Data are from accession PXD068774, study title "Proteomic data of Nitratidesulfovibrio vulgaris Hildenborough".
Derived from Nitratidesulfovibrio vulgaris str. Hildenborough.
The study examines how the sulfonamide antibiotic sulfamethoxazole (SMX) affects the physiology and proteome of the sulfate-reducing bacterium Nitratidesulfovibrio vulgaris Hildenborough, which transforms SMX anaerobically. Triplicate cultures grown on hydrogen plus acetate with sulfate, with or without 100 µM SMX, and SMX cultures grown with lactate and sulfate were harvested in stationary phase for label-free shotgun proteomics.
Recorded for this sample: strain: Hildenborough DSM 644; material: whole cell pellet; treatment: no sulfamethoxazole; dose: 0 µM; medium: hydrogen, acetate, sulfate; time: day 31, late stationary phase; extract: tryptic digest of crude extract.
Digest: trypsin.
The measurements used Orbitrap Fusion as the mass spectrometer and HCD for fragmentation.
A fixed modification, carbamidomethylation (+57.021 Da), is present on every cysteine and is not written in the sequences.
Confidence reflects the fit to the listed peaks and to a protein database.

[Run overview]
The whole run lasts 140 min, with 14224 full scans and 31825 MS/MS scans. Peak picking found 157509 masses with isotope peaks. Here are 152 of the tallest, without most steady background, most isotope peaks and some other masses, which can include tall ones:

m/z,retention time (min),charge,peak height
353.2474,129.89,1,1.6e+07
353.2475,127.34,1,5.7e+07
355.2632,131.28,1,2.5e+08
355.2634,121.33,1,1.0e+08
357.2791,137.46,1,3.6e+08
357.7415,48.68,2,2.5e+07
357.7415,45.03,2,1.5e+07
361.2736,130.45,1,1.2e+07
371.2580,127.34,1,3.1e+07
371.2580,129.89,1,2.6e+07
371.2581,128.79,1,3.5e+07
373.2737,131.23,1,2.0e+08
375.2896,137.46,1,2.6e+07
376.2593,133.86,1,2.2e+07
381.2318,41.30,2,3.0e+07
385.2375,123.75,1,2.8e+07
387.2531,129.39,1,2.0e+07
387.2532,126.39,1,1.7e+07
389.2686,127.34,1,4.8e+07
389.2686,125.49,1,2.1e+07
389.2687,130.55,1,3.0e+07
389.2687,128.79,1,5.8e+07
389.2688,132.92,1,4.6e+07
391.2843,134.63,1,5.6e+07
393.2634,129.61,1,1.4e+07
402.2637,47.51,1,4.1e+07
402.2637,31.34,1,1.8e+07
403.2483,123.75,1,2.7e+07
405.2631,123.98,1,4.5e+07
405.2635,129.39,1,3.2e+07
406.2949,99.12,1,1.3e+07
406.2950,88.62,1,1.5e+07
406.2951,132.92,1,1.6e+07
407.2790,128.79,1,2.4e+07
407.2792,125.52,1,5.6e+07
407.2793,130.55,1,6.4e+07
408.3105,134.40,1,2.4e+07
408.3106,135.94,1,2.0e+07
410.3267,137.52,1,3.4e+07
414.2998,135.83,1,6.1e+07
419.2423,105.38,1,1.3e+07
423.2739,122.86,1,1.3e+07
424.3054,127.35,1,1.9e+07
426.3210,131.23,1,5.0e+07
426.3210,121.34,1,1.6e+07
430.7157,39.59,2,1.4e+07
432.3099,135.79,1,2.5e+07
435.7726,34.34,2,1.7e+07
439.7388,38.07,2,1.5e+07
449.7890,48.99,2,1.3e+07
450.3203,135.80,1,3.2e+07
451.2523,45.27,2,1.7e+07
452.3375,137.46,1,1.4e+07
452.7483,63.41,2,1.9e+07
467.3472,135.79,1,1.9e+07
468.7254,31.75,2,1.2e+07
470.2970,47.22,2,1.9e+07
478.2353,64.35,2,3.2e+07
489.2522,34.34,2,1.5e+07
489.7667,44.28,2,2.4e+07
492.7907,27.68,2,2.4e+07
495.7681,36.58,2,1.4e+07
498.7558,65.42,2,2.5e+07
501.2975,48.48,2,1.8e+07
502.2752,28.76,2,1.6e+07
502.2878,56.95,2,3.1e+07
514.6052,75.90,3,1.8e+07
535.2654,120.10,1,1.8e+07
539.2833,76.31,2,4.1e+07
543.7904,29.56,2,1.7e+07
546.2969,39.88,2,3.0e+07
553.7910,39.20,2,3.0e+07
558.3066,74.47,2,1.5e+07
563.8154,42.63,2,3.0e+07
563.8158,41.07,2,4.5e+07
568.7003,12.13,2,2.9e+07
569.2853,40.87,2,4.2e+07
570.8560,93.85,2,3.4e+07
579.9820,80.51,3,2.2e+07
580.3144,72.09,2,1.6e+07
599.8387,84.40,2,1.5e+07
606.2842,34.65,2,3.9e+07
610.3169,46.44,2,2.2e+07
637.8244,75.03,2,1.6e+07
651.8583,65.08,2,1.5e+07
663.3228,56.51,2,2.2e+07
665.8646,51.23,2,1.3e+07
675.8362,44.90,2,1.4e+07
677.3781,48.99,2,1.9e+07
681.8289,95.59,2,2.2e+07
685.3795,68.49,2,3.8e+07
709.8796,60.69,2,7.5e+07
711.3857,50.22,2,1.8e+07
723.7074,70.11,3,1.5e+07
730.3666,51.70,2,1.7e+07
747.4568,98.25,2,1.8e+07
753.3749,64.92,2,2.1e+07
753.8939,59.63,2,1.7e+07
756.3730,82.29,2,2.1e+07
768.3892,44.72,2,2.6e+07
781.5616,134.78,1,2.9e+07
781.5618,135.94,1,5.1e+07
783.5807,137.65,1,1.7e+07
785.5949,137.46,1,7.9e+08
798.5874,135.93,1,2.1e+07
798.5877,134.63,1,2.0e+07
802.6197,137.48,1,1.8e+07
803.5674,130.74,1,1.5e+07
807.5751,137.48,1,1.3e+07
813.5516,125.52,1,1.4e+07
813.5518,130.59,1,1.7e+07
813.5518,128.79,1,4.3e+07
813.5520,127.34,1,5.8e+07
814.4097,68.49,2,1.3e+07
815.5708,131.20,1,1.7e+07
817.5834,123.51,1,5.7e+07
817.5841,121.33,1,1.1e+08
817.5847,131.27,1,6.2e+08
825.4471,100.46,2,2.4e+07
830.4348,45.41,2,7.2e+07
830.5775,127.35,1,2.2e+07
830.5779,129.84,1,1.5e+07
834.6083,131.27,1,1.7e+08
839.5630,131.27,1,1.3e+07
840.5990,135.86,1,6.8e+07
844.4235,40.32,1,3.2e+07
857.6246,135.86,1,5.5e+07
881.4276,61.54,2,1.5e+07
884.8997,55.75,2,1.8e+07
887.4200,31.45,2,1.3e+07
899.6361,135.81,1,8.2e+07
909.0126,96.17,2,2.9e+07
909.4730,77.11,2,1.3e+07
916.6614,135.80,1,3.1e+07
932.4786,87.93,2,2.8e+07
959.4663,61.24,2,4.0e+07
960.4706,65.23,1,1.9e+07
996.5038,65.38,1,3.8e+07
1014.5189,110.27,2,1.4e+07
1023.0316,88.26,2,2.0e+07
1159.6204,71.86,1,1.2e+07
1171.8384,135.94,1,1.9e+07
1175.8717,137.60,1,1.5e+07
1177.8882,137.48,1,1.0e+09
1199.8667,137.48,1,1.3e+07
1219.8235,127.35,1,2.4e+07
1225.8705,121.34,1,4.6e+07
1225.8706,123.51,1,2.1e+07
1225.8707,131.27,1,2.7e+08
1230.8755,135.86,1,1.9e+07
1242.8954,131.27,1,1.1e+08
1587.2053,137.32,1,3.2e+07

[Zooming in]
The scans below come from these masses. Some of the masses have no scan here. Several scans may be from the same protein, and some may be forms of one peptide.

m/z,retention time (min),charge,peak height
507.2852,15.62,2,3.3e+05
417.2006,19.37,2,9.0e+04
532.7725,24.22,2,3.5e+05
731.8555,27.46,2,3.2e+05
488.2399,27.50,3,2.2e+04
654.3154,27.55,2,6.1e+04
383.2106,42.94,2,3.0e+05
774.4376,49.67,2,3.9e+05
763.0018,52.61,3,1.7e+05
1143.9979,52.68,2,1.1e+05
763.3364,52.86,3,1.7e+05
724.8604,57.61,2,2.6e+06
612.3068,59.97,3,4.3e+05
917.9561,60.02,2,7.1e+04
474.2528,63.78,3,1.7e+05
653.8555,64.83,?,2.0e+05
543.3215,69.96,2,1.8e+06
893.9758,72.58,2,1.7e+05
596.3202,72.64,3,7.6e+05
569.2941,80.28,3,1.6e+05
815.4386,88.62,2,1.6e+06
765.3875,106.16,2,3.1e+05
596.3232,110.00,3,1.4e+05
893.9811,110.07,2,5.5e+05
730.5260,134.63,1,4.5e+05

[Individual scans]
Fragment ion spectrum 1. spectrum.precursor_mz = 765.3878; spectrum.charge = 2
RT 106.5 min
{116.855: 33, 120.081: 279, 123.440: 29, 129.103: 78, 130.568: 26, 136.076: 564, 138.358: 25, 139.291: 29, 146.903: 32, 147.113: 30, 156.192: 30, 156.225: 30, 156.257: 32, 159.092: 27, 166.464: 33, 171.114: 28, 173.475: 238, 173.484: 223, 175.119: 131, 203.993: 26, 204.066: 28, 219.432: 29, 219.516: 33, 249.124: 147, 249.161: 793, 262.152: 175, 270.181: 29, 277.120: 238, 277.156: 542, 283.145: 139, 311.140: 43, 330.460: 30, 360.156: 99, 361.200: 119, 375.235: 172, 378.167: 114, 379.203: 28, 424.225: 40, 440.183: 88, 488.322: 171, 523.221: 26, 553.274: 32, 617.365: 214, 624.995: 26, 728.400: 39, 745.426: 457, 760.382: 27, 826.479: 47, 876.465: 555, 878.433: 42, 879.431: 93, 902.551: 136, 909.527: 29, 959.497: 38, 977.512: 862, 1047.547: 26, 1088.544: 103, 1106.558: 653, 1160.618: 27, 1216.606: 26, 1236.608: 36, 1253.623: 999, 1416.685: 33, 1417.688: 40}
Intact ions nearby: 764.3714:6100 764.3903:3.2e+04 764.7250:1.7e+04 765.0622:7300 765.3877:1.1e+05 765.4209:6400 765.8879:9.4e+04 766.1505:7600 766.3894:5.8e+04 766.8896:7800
Explained peaks:
175.119 y1 +R
262.152 y2 +S
375.235 y3 +L
488.322 y4 +I
617.365 y5 +E
745.426 y6 +Q
876.465 y7 +M
977.512 y8 +T
1106.558 y9 +E
1253.623 y10 +F
1416.685 y11 +Y
277.156 b2 +LY
424.225 b3 +F
553.274 b4 +E
728.400 y6-NH3
959.497 y8-H2O
1088.544 y9-H2O
1236.608 y10-NH3
249.161 a2
249.124 int FE-CO
277.120 int FE
283.145 int YF-CO
311.140 int YF
360.156 int FET-H2O
378.167 int FET
440.183 int YFE
120.081 Imm-F
136.076 Imm-Y
1417.688 y11 isotope
Best match: LYFETMQEILSR (0.99)
Protein: Protein HflK (DVU_0684, Q72E94)

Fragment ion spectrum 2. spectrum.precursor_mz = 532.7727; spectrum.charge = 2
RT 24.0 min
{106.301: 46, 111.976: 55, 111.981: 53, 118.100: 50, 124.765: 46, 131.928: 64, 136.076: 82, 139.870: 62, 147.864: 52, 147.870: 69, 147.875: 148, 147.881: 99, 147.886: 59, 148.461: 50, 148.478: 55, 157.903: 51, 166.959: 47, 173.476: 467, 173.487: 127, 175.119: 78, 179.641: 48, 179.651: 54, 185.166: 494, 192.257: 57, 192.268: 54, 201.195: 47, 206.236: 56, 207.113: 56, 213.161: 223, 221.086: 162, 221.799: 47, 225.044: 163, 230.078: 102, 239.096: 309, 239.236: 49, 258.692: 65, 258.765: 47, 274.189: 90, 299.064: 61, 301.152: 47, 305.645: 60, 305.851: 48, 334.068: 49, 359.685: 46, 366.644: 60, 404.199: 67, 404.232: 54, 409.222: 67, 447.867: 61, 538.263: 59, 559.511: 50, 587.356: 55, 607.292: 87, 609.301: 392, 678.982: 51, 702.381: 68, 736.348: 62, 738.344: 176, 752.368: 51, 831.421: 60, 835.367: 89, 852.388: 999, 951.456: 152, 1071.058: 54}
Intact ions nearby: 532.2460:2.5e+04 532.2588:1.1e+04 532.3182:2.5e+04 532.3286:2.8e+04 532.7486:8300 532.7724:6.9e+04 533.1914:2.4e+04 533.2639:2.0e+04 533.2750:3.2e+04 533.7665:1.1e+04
Explained peaks:
175.119 y1 +R
409.222 y3 +AY
538.263 y4 +E
609.301 y5 +A
738.344 y6 +E
852.388 y7 +N
951.456 y8 +V
213.161 b2 +IV
835.367 y7-NH3
185.166 a2
136.076 Imm-Y
Best match: IVNEAEAYR (0.99)
Protein: Protein HflK (DVU_0684, Q72E94)

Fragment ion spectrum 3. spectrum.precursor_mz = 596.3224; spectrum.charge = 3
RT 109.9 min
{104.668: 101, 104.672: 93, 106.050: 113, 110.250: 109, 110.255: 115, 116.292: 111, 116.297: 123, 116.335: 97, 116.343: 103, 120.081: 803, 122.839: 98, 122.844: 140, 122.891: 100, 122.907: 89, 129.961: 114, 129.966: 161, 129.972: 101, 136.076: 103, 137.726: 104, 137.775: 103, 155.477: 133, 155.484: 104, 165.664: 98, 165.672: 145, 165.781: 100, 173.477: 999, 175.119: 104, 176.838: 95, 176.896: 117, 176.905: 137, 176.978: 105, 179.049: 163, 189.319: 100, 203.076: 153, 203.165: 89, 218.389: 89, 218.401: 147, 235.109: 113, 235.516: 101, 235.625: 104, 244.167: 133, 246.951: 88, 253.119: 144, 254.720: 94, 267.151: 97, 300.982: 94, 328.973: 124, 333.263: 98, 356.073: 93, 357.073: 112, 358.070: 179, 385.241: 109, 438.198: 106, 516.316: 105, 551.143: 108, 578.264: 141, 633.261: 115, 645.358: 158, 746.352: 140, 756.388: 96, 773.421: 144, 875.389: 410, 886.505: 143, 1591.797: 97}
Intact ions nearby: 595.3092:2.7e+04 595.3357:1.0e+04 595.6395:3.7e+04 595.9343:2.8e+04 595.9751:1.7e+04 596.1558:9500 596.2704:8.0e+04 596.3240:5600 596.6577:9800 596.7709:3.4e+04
Explained peaks:
175.119 y1 +R
516.316 y4 +ILD
645.358 y5 +E
773.421 y6 +Q
886.505 y7 +L
756.388 y6-NH3
Best match: IQNETTTLLQEILDR (0.90)
Protein: Protein HflK (DVU_0684, Q72E94)

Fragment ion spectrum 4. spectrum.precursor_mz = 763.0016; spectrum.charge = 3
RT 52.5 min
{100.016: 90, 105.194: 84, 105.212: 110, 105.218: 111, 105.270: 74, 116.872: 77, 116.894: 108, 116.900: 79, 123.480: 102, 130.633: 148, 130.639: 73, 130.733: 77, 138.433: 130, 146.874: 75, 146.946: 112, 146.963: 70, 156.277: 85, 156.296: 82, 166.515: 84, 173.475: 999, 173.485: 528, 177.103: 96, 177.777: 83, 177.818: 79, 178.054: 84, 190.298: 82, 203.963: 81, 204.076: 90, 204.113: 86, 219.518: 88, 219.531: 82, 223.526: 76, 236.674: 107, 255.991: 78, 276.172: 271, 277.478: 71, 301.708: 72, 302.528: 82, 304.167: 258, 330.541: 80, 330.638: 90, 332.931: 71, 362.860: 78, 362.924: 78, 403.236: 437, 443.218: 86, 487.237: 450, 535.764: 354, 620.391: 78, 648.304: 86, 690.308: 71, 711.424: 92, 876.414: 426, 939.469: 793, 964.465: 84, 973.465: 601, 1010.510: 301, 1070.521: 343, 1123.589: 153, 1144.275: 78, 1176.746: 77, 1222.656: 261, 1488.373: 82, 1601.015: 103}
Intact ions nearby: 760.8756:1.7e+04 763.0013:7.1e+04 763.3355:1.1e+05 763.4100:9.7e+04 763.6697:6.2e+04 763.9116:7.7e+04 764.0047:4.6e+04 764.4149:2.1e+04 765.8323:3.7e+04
Explained peaks:
876.414 y8
973.465 y9 +P
487.237 y9++
1070.521 y10 +P
535.764 y10++
Best match: QTGGWGGGDQGDTPPPSGPDFEK (0.60)
Protein: Protein HflK (DVU_0684, Q72E94), if the peptide is right

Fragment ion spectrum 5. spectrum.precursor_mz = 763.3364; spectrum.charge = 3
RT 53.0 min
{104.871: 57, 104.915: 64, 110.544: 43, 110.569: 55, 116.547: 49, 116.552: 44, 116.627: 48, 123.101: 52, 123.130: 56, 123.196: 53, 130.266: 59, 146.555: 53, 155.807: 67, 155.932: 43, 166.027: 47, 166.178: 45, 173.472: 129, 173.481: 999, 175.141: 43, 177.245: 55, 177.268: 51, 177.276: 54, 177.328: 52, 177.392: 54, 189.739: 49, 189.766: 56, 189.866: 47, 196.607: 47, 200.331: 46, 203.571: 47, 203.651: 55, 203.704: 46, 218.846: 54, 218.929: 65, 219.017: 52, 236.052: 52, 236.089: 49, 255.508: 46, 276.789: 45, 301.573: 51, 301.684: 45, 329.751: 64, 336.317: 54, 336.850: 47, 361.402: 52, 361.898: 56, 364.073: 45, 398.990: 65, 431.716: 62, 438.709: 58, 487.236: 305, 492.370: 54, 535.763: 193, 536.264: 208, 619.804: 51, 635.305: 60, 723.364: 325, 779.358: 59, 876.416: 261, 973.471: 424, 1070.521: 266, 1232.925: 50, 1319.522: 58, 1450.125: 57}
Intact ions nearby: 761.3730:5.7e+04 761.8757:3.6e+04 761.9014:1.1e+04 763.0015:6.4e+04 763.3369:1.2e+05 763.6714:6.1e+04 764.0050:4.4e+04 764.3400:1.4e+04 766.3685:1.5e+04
Explained peaks:
635.305 y5
779.358 y7 +SG
876.416 y8 +P
438.709 y8++
973.471 y9 +P
487.236 y9++
1070.521 y10 +P
535.763 y10++
536.264 y10++ isotope
Best match: QTGGWGGGDQGDTPPPSGPDFEK selected as M+1 (0.60)
Protein: Protein HflK (DVU_0684, Q72E94), if the peptide is right

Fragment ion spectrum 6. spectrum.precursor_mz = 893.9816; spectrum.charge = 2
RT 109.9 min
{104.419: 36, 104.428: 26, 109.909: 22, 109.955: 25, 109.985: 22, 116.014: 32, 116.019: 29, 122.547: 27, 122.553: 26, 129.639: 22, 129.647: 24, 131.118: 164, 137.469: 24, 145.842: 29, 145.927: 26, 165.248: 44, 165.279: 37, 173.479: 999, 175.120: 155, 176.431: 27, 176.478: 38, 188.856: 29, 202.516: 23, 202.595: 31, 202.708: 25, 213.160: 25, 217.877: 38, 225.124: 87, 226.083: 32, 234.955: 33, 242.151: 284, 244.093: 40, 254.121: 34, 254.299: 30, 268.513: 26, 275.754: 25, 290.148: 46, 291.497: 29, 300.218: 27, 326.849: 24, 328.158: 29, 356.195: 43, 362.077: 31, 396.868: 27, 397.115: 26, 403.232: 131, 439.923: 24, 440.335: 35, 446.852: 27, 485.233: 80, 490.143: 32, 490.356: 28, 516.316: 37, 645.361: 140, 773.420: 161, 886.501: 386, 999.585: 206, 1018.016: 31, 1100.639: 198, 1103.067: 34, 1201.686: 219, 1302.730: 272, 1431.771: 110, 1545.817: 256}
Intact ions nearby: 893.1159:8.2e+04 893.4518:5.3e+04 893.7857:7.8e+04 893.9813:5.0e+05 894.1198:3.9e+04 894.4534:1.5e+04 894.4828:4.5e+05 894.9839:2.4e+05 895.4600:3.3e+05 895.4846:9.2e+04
The same neutral mass as scan 3, at another charge and at about the same time. Shared peaks include that scan's y1, y4, y5, y6 and y7.
Explained peaks:
175.120 y1 +R
290.148 y2 +D
403.232 y3 +L
516.316 y4 +I
645.361 y5 +E
773.420 y6 +Q
886.501 y7 +L
999.585 y8 +L
1100.639 y9 +T
1201.686 y10 +T
1302.730 y11 +T
1431.771 y12 +E
1545.817 y13 +N
242.151 b2 +IQ
356.195 b3 +N
485.233 b4 +E
225.124 b2-NH3
226.083 int NE-H2O
244.093 int NE
Best match: IQNETTTLLQEILDR (0.99)
Protein: Protein HflK (DVU_0684, Q72E94)

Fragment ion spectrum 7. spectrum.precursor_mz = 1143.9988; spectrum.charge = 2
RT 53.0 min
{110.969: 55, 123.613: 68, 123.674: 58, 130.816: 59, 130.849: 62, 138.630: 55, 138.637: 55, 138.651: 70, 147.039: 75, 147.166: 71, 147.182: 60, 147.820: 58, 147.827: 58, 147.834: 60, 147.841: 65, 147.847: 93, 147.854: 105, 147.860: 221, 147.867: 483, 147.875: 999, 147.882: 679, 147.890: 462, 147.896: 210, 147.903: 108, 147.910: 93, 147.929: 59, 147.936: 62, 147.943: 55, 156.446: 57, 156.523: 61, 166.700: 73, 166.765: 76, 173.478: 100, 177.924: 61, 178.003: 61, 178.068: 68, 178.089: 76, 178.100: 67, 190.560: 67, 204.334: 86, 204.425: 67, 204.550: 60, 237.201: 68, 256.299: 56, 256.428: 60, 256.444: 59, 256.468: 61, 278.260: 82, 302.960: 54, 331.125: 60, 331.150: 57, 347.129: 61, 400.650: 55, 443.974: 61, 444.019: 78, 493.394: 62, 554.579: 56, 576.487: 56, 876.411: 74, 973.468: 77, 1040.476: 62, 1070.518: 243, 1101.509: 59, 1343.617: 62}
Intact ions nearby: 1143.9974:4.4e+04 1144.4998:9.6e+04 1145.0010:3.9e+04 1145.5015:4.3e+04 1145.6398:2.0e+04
Explained peaks:
876.411 y8
973.468 y9 +P
1070.518 y10 +P
1343.617 y13 +GDT
Best match: QTGGWGGGDQGDTPPPSGPDFEK (0.60)
Protein: Protein HflK (DVU_0684, Q72E94), if the peptide is right

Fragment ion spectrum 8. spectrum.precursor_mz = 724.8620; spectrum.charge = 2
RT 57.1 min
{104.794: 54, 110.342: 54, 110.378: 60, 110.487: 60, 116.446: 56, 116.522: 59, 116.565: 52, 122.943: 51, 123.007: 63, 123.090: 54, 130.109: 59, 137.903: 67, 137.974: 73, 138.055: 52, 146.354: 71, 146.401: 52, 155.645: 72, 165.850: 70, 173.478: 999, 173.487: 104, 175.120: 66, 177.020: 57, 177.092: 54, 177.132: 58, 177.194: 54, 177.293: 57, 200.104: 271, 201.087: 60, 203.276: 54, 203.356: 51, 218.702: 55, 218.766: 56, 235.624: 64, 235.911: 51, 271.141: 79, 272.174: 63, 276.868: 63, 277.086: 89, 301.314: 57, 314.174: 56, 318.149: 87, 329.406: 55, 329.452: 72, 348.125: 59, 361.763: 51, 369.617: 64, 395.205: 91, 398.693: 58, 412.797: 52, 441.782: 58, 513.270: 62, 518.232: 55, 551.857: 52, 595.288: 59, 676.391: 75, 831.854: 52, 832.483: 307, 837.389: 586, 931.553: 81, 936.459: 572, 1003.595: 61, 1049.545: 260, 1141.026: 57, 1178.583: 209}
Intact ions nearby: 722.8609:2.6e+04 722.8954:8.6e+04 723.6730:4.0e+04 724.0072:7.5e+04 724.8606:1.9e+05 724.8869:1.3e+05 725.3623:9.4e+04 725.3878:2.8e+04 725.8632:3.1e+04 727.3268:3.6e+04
Explained peaks:
175.120 y1 +R
395.205 y3 +GY
595.288 y5 +AE
837.389 y7 +NQ
936.459 y8 +V
1049.545 y9 +L
1178.583 y10 +E
200.104 b3 +GAA
271.141 b4 +A
513.270 b6 +EL
314.174 int AEL
Best match: GAAAELVNQAEGYR (0.99)
Protein: Protein HflK (DVU_0684, Q72E94)

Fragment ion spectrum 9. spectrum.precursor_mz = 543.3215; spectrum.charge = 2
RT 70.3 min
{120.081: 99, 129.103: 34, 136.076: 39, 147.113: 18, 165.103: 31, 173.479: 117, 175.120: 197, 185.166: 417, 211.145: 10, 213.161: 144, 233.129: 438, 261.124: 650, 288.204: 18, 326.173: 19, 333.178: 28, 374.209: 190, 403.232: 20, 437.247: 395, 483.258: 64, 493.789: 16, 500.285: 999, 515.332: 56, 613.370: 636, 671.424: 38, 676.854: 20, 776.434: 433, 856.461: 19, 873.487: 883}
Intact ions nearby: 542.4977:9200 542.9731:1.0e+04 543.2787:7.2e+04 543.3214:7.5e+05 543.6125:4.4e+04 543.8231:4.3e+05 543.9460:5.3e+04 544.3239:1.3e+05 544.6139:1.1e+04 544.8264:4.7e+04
Explained peaks:
175.120 y1 +R
403.232 y3 +LD
500.285 y4 +P
613.370 y5 +L
776.434 y6 +Y
873.487 y7 +P
437.247 y7++
493.789 y8++ +L
213.161 b2 +VL
483.258 y4-NH3
856.461 y7-NH3
185.166 a2
211.145 int LP
233.129 int PY-CO
261.124 int PY
326.173 int PLD
374.209 int LPY
136.076 Imm-Y
Best match: VLPYLPLDR (0.99)
Protein: Protein HflK (DVU_0684, Q72E94)

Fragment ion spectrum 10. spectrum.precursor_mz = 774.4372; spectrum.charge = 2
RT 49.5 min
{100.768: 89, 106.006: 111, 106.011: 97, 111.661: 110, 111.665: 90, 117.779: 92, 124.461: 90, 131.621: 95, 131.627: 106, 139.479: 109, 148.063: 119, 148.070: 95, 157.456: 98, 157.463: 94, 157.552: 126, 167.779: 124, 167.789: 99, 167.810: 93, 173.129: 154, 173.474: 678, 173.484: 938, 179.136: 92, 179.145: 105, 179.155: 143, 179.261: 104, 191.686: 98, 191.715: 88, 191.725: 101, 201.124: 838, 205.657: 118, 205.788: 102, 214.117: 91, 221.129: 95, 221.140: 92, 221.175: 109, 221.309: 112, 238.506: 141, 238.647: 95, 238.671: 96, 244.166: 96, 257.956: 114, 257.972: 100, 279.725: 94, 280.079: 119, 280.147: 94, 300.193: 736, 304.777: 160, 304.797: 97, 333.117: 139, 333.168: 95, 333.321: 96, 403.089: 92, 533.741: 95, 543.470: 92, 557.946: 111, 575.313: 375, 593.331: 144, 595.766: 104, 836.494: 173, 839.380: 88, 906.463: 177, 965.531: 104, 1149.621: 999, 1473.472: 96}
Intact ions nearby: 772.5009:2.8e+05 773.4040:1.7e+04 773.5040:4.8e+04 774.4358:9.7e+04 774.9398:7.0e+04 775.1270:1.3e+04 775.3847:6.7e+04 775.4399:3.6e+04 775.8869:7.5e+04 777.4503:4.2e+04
Explained peaks:
244.166 y2 +PK
836.494 y8
965.531 y9 +E
1149.621 y11 +PS
575.313 y11++
201.124 b2 +TV
300.193 b3 +V
173.129 a2
593.331 int PAPVEV
Best match: TVVVPSEPAPVEVPK (0.90)
Protein: Flagellar protein FliL (DVU_3227, Q726C6)

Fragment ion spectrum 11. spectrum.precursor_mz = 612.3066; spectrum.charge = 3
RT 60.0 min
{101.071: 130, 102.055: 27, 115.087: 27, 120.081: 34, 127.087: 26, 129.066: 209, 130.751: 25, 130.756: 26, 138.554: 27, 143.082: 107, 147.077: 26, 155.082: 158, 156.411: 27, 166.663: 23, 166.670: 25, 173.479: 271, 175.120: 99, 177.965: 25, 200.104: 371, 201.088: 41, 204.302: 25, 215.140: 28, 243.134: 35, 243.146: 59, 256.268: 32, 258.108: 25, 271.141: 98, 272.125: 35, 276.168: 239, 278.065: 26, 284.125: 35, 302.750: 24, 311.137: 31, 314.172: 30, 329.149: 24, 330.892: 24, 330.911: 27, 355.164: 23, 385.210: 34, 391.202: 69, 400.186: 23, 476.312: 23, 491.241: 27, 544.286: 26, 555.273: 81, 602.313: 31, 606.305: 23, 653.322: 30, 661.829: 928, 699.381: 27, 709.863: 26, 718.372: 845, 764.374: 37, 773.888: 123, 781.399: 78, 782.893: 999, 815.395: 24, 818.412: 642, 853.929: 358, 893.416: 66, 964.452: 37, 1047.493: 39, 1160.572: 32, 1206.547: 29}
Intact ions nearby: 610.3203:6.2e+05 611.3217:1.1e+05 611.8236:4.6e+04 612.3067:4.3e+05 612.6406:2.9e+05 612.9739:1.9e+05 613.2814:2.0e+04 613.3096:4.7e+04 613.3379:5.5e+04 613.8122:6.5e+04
Against scan 8, the neutral mass is about 386.19 Da heavier. The peaks in common include that scan's b3, b4 and y1. Shifted by that mass: scan 8's y3 to 781.399 (y6 here).
Explained peaks:
175.120 y1 +R
276.168 y2 +T
781.399 y6
391.202 y6++
491.241 y8++ +AE
555.273 y9++ +Q
661.829 y11++ +VN
718.372 y12++ +L
782.893 y13++ +E
818.412 y14++ +A
853.929 y15++ +A
129.066 b2 +GA
200.104 b3 +A
271.141 b4 +A
400.186 b5 +E
544.286 y4-NH3
764.374 y6-NH3
893.416 y7-NH3
964.452 y8-NH3
1206.547 y10-NH3
709.863 y12-NH3++
773.888 y13-H2O++
101.071 a2
243.146 a4
606.305 prec-H2O+++
115.087 int AA-CO
143.082 int AA
201.088 int AE
215.140 int EL-CO
243.134 int EL
258.108 int AEG
272.125 int AAE
311.137 int QAE-H2O
314.172 int AEL
329.149 int QAE
385.210 int AAEL
102.055 Imm-E
Best match: GAAAELVNQAEGYRETR (0.99)
Protein: Protein HflK (DVU_0684, Q72E94)

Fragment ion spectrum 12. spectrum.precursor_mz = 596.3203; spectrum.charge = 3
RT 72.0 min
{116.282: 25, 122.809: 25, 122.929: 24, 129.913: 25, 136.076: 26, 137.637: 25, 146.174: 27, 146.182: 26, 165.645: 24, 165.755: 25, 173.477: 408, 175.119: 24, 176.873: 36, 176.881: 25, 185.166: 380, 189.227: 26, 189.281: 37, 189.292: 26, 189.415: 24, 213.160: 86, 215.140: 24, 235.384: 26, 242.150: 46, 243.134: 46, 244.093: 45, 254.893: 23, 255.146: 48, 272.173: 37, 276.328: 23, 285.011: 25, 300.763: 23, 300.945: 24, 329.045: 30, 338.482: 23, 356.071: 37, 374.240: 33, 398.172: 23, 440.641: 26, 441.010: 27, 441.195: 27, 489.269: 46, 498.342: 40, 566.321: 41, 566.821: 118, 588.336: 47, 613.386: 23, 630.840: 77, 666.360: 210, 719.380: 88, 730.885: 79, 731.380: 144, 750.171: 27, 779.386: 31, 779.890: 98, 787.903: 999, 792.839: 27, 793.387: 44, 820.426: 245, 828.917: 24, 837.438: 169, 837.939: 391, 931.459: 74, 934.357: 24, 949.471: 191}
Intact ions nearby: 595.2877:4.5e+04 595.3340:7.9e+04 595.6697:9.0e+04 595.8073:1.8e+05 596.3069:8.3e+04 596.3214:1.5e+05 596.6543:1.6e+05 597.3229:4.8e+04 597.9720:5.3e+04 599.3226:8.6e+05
Explained peaks:
175.119 y1 +R
272.173 y2 +P
498.342 y4 +LL
566.321 y9++
630.840 y10++ +E
666.360 y11++ +A
730.885 y12++ +E
787.903 y13++ +N
837.438 y14++ +V
213.160 b2 +IV
255.146 y2-NH3
779.386 y13-NH3++
828.917 y14-NH3++
185.166 a2
215.140 int EL-CO
243.134 int EL
244.093 int NE
136.076 Imm-Y
Best match: IVNEAEAYRNELLPR (0.99)
Protein: Protein HflK (DVU_0684, Q72E94)
Probably mixed in: GAIETMVDNLK [z=2] - b3 242.150, y3 374.240, y4 489.269, y5 588.336, y6 719.380, y7 820.426, y8 949.471

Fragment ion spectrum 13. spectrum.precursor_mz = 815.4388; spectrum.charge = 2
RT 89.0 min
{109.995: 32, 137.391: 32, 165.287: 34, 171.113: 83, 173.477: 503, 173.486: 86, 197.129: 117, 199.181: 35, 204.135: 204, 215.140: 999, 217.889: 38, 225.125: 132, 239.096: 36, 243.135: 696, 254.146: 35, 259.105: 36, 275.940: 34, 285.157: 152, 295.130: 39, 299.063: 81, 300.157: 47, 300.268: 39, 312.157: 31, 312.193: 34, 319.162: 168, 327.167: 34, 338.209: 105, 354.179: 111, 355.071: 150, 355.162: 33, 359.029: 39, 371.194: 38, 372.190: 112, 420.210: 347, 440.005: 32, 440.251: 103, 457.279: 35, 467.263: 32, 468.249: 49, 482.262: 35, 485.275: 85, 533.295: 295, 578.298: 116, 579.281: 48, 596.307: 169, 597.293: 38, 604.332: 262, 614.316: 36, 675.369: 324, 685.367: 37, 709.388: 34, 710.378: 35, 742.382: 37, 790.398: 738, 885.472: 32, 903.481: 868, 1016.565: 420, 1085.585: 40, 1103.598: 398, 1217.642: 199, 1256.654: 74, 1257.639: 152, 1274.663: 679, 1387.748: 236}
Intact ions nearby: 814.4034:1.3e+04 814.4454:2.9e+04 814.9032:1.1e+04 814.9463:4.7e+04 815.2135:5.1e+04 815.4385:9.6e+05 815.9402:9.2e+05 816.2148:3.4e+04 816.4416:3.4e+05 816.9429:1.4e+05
Explained peaks:
204.135 y2 +GK
319.162 y3 +D
420.210 y4 +T
533.295 y5 +L
604.332 y6 +A
675.369 y7 +A
790.398 y8 +D
903.481 y9 +I
1016.565 y10 +L
1103.598 y11 +S
1217.642 y12 +N
1274.663 y13 +G
1387.748 y14 +I
243.135 b2 +EI
614.316 b6
885.472 y9-H2O
1085.585 y11-H2O
1256.654 y13-H2O
1257.639 y13-NH3
685.367 y14-H2O++
225.125 b2-H2O
338.209 b3-H2O
596.307 b6-H2O
597.293 b6-NH3
709.388 b7-H2O
710.378 b7-NH3
215.140 a2
171.113 int IG
259.105 int GNS
285.157 int IGN
300.157 int IDA
371.194 int IDAA
372.190 int IGNS
Best match: EIIGNSLIDAALTDGK (0.99)
Protein: Protein HflK (DVU_0684, Q72E94)

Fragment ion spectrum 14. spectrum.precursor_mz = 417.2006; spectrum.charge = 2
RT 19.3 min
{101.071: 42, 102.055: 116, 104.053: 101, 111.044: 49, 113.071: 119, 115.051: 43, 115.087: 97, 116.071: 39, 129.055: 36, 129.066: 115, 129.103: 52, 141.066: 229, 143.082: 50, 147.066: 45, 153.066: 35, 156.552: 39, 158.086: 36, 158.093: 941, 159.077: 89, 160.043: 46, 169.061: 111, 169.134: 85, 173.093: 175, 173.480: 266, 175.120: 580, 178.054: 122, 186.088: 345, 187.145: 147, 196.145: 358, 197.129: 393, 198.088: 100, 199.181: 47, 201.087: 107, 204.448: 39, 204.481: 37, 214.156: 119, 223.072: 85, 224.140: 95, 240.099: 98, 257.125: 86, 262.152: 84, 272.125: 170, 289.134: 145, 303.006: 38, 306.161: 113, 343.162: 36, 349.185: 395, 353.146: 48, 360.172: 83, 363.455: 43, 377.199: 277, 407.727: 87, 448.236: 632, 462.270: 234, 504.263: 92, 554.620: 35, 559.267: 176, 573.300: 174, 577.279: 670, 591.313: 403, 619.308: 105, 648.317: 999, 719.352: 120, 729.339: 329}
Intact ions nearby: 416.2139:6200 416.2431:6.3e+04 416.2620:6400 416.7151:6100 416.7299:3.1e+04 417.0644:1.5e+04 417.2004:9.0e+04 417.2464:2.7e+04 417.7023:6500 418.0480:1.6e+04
Explained peaks:
175.120 y1 +R
306.161 y2 +M
377.199 y3 +A
448.236 y4 +A
577.279 y5 +E
648.317 y6 +A
719.352 y7 +A
186.088 b2 +NA
257.125 b3 +A
289.134 y2-NH3
559.267 y5-H2O
169.061 b2-NH3
240.099 b3-NH3
158.093 a2
115.087 int AA-CO
143.082 int AA
173.093 int AE-CO
201.087 int AE
272.125 int AAE
343.162 int AAEA
102.055 Imm-E
104.053 Imm-M
Best match: NAAEAAMR (0.99)
Protein: Protein HflK (DVU_0684, Q72E94)

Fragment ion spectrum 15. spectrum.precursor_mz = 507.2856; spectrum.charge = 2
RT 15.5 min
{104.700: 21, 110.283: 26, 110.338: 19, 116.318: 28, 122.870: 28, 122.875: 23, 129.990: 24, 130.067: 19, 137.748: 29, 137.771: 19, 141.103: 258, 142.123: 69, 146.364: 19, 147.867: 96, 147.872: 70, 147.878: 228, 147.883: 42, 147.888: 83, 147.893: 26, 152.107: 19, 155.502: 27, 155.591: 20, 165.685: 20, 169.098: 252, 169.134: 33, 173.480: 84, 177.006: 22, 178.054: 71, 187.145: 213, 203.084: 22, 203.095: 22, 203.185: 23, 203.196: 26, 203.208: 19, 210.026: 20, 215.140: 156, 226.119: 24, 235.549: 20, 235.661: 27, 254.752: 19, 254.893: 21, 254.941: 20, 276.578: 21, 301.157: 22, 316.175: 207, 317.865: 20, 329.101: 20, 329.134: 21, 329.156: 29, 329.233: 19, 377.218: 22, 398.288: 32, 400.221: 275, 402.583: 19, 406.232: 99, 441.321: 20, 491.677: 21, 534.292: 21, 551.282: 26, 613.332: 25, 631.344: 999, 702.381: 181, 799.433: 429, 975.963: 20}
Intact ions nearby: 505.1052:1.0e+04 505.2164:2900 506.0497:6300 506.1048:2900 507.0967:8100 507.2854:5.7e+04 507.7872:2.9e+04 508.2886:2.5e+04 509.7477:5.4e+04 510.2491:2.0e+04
Explained peaks:
406.232 y4
534.292 y5 +Q
631.344 y6 +P
316.175 y6++
702.381 y7 +A
799.433 y8 +P
400.221 y8++
215.140 b2 +LT
613.332 y6-H2O
187.145 a2
141.103 int PA-CO
169.098 int PA
226.119 int PQ
Best match: LTPAPQTGTK (0.99)
Protein: Protein HflK (DVU_0684, Q72E94)

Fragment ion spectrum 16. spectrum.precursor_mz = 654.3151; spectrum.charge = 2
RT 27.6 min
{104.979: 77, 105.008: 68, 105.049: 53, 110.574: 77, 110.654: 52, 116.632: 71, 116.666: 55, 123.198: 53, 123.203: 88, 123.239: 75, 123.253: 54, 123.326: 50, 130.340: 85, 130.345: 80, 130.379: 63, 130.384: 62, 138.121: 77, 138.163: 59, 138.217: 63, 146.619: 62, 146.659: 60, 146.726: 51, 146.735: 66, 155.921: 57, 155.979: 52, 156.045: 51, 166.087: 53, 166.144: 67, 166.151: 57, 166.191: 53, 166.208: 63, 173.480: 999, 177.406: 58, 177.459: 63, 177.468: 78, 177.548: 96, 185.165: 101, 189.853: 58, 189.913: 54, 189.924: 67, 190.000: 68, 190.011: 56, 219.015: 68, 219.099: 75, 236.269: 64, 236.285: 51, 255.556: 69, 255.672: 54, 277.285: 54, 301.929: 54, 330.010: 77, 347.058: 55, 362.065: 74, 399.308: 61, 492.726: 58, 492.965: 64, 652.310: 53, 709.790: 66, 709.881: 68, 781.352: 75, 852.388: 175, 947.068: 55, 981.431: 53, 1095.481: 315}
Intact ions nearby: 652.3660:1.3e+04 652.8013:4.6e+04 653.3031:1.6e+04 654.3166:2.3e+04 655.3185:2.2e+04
Relative to scan 2, the neutral mass is about 243.08 Da heavier. Moved by the same mass: that scan's y3 to 652.310 (y5 here), y4 to 781.352 (y6 here), y5 to 852.388 (y7 here), y6 to 981.431 (y8 here), y7 to 1095.481 (y9 here).
Explained peaks:
652.310 y5
781.352 y6 +E
852.388 y7 +A
981.431 y8 +E
1095.481 y9 +N
185.165 a2
Best match: IVNEAEAYRNE (0.90)
Protein: Protein HflK (DVU_0684, Q72E94)

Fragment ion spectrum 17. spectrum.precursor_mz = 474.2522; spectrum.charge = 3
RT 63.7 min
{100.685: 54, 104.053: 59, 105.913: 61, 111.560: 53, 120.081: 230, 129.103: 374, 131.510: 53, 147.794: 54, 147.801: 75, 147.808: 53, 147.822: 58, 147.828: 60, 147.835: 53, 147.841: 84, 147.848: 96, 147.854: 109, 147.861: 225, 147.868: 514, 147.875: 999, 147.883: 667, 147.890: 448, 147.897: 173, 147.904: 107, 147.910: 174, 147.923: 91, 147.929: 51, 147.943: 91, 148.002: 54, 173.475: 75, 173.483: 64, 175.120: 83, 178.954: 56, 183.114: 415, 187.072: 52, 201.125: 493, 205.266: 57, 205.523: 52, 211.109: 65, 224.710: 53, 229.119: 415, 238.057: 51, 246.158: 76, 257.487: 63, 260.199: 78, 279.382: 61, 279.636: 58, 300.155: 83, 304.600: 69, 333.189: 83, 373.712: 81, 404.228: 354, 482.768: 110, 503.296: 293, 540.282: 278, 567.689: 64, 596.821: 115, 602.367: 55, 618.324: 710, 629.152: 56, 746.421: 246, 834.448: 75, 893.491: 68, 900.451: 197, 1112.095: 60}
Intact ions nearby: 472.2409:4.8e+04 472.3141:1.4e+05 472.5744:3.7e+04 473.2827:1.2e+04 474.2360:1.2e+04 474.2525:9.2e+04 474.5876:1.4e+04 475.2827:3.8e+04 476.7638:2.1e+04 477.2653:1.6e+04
Explained peaks:
175.120 y1 +R
246.158 y2 +A
333.189 y3 +S
404.228 y4 +A
503.296 y5 +V
618.324 y6 +D
746.421 y7 +K
373.712 y7++
893.491 y8 +F
482.768 y9++ +A
540.282 y10++ +D
596.821 y11++ +I
229.119 b2 +EV
211.109 b2-H2O
900.451 b8-H2O
201.125 a2
300.155 int IDA
120.081 Imm-F
Best match: EVIDAFKDVASAR (0.99)
Protein: Protein HflK (DVU_0684, Q72E94)

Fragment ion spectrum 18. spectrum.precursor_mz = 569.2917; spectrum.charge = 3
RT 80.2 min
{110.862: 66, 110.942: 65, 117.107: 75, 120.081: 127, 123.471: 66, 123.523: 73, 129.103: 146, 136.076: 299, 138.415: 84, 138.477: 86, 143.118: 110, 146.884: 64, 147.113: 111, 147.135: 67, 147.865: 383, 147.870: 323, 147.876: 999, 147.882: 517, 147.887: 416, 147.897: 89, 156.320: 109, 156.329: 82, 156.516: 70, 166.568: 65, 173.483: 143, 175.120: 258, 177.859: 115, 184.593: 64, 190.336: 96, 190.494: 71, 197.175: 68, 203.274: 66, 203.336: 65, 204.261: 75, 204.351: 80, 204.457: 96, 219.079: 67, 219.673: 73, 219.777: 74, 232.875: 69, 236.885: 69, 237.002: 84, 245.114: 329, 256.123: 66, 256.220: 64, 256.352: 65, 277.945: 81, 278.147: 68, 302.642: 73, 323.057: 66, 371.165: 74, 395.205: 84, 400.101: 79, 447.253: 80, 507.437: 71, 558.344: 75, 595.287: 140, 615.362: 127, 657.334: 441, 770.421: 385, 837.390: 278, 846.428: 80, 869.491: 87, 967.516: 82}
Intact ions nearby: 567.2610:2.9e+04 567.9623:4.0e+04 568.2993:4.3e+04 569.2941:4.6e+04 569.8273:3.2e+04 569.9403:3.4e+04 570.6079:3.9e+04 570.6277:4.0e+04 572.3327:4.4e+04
Against scan 8, the neutral mass is about 257.14 Da heavier. The peaks in common include scan 8's y1, y3, y5 and y7. Moved by the same mass: that scan's b6 to 770.421 (b8 here).
Explained peaks:
175.120 y1 +R
395.205 y3 +GY
595.287 y5 +AE
837.390 y7 +NQ
657.334 b7
770.421 b8 +L
869.491 b9 +V
136.076 Imm-Y
Best match: TRGAAAELVNQAEGYR (0.90)
Protein: Protein HflK (DVU_0684, Q72E94)

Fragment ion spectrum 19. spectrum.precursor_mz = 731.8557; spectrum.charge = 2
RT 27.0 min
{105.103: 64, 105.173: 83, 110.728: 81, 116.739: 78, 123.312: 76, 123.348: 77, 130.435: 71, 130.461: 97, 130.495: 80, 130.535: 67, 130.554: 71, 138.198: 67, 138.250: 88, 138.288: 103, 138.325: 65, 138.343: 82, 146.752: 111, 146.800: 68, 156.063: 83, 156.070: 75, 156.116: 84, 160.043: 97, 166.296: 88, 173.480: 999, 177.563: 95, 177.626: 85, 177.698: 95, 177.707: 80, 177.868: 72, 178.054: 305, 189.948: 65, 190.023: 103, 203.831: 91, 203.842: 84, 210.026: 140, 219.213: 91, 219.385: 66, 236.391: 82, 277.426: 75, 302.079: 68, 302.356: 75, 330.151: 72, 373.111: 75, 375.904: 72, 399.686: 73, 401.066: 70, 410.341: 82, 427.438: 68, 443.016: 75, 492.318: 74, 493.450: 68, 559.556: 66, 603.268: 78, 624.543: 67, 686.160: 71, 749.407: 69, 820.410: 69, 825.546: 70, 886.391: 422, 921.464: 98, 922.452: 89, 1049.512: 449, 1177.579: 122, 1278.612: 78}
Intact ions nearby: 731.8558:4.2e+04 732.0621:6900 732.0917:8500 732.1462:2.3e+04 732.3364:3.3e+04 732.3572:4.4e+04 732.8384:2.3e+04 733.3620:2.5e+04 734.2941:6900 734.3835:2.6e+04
Explained peaks:
820.410 y7
921.464 y8 +T
1049.512 y10 +GA
1177.579 y11 +Q
1278.612 y12 +T
Best match: SPTQGATFQQGQGR (0.90)
Protein: Protein HflK (DVU_0684, Q72E94)

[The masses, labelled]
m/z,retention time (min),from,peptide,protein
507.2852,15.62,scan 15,LTPAPQTGTK,Protein HflK (Q72E94)
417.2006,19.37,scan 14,NAAEAAMR,Protein HflK (Q72E94)
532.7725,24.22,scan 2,IVNEAEAYR,Protein HflK (Q72E94)
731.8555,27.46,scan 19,SPTQGATFQQGQGR,Protein HflK (Q72E94)
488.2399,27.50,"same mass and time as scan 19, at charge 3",SPTQGATFQQGQGR,Protein HflK (Q72E94)
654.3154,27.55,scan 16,IVNEAEAYRNE,Protein HflK (Q72E94)
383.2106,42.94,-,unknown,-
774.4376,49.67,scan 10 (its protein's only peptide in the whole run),TVVVPSEPAPVEVPK,Flagellar protein FliL (Q726C6) (rests on one peptide)
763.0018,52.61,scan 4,QTGGWGGGDQGDTPPPSGPDFEK (uncertain),"Protein HflK (Q72E94), if the peptide is right"
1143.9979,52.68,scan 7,QTGGWGGGDQGDTPPPSGPDFEK (uncertain),"Protein HflK (Q72E94), if the peptide is right"
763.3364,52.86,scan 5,QTGGWGGGDQGDTPPPSGPDFEK selected as M+1 (uncertain),"Protein HflK (Q72E94), if the peptide is right"
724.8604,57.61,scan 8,GAAAELVNQAEGYR,Protein HflK (Q72E94)
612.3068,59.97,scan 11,GAAAELVNQAEGYRETR,Protein HflK (Q72E94)
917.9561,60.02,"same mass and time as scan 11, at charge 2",GAAAELVNQAEGYRETR,Protein HflK (Q72E94)
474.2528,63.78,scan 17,EVIDAFKDVASAR,Protein HflK (Q72E94)
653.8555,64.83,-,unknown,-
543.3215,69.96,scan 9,VLPYLPLDR,Protein HflK (Q72E94)
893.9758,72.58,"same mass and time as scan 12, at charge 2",IVNEAEAYRNELLPR,Protein HflK (Q72E94)
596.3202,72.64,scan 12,IVNEAEAYRNELLPR,Protein HflK (Q72E94)
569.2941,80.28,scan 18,TRGAAAELVNQAEGYR,Protein HflK (Q72E94)
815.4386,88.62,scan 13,EIIGNSLIDAALTDGK,Protein HflK (Q72E94)
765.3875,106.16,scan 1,LYFETMQEILSR,Protein HflK (Q72E94)
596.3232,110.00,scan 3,IQNETTTLLQEILDR,Protein HflK (Q72E94)
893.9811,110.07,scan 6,IQNETTTLLQEILDR,Protein HflK (Q72E94)
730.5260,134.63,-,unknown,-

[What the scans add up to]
- Scans 1, 2, 3, 6, 8, 9, 11, 12, 13, 14, 15, 16, 17, 18 and 19: 14 peptides of Protein HflK (DVU_0684, Q72E94). These scans cover residues 132-145, 190-213, 216-230, 250-262, 268-301, 330-341 and 357-375 of its 378 residues. Scans 4, 5 and 7 may belong here too.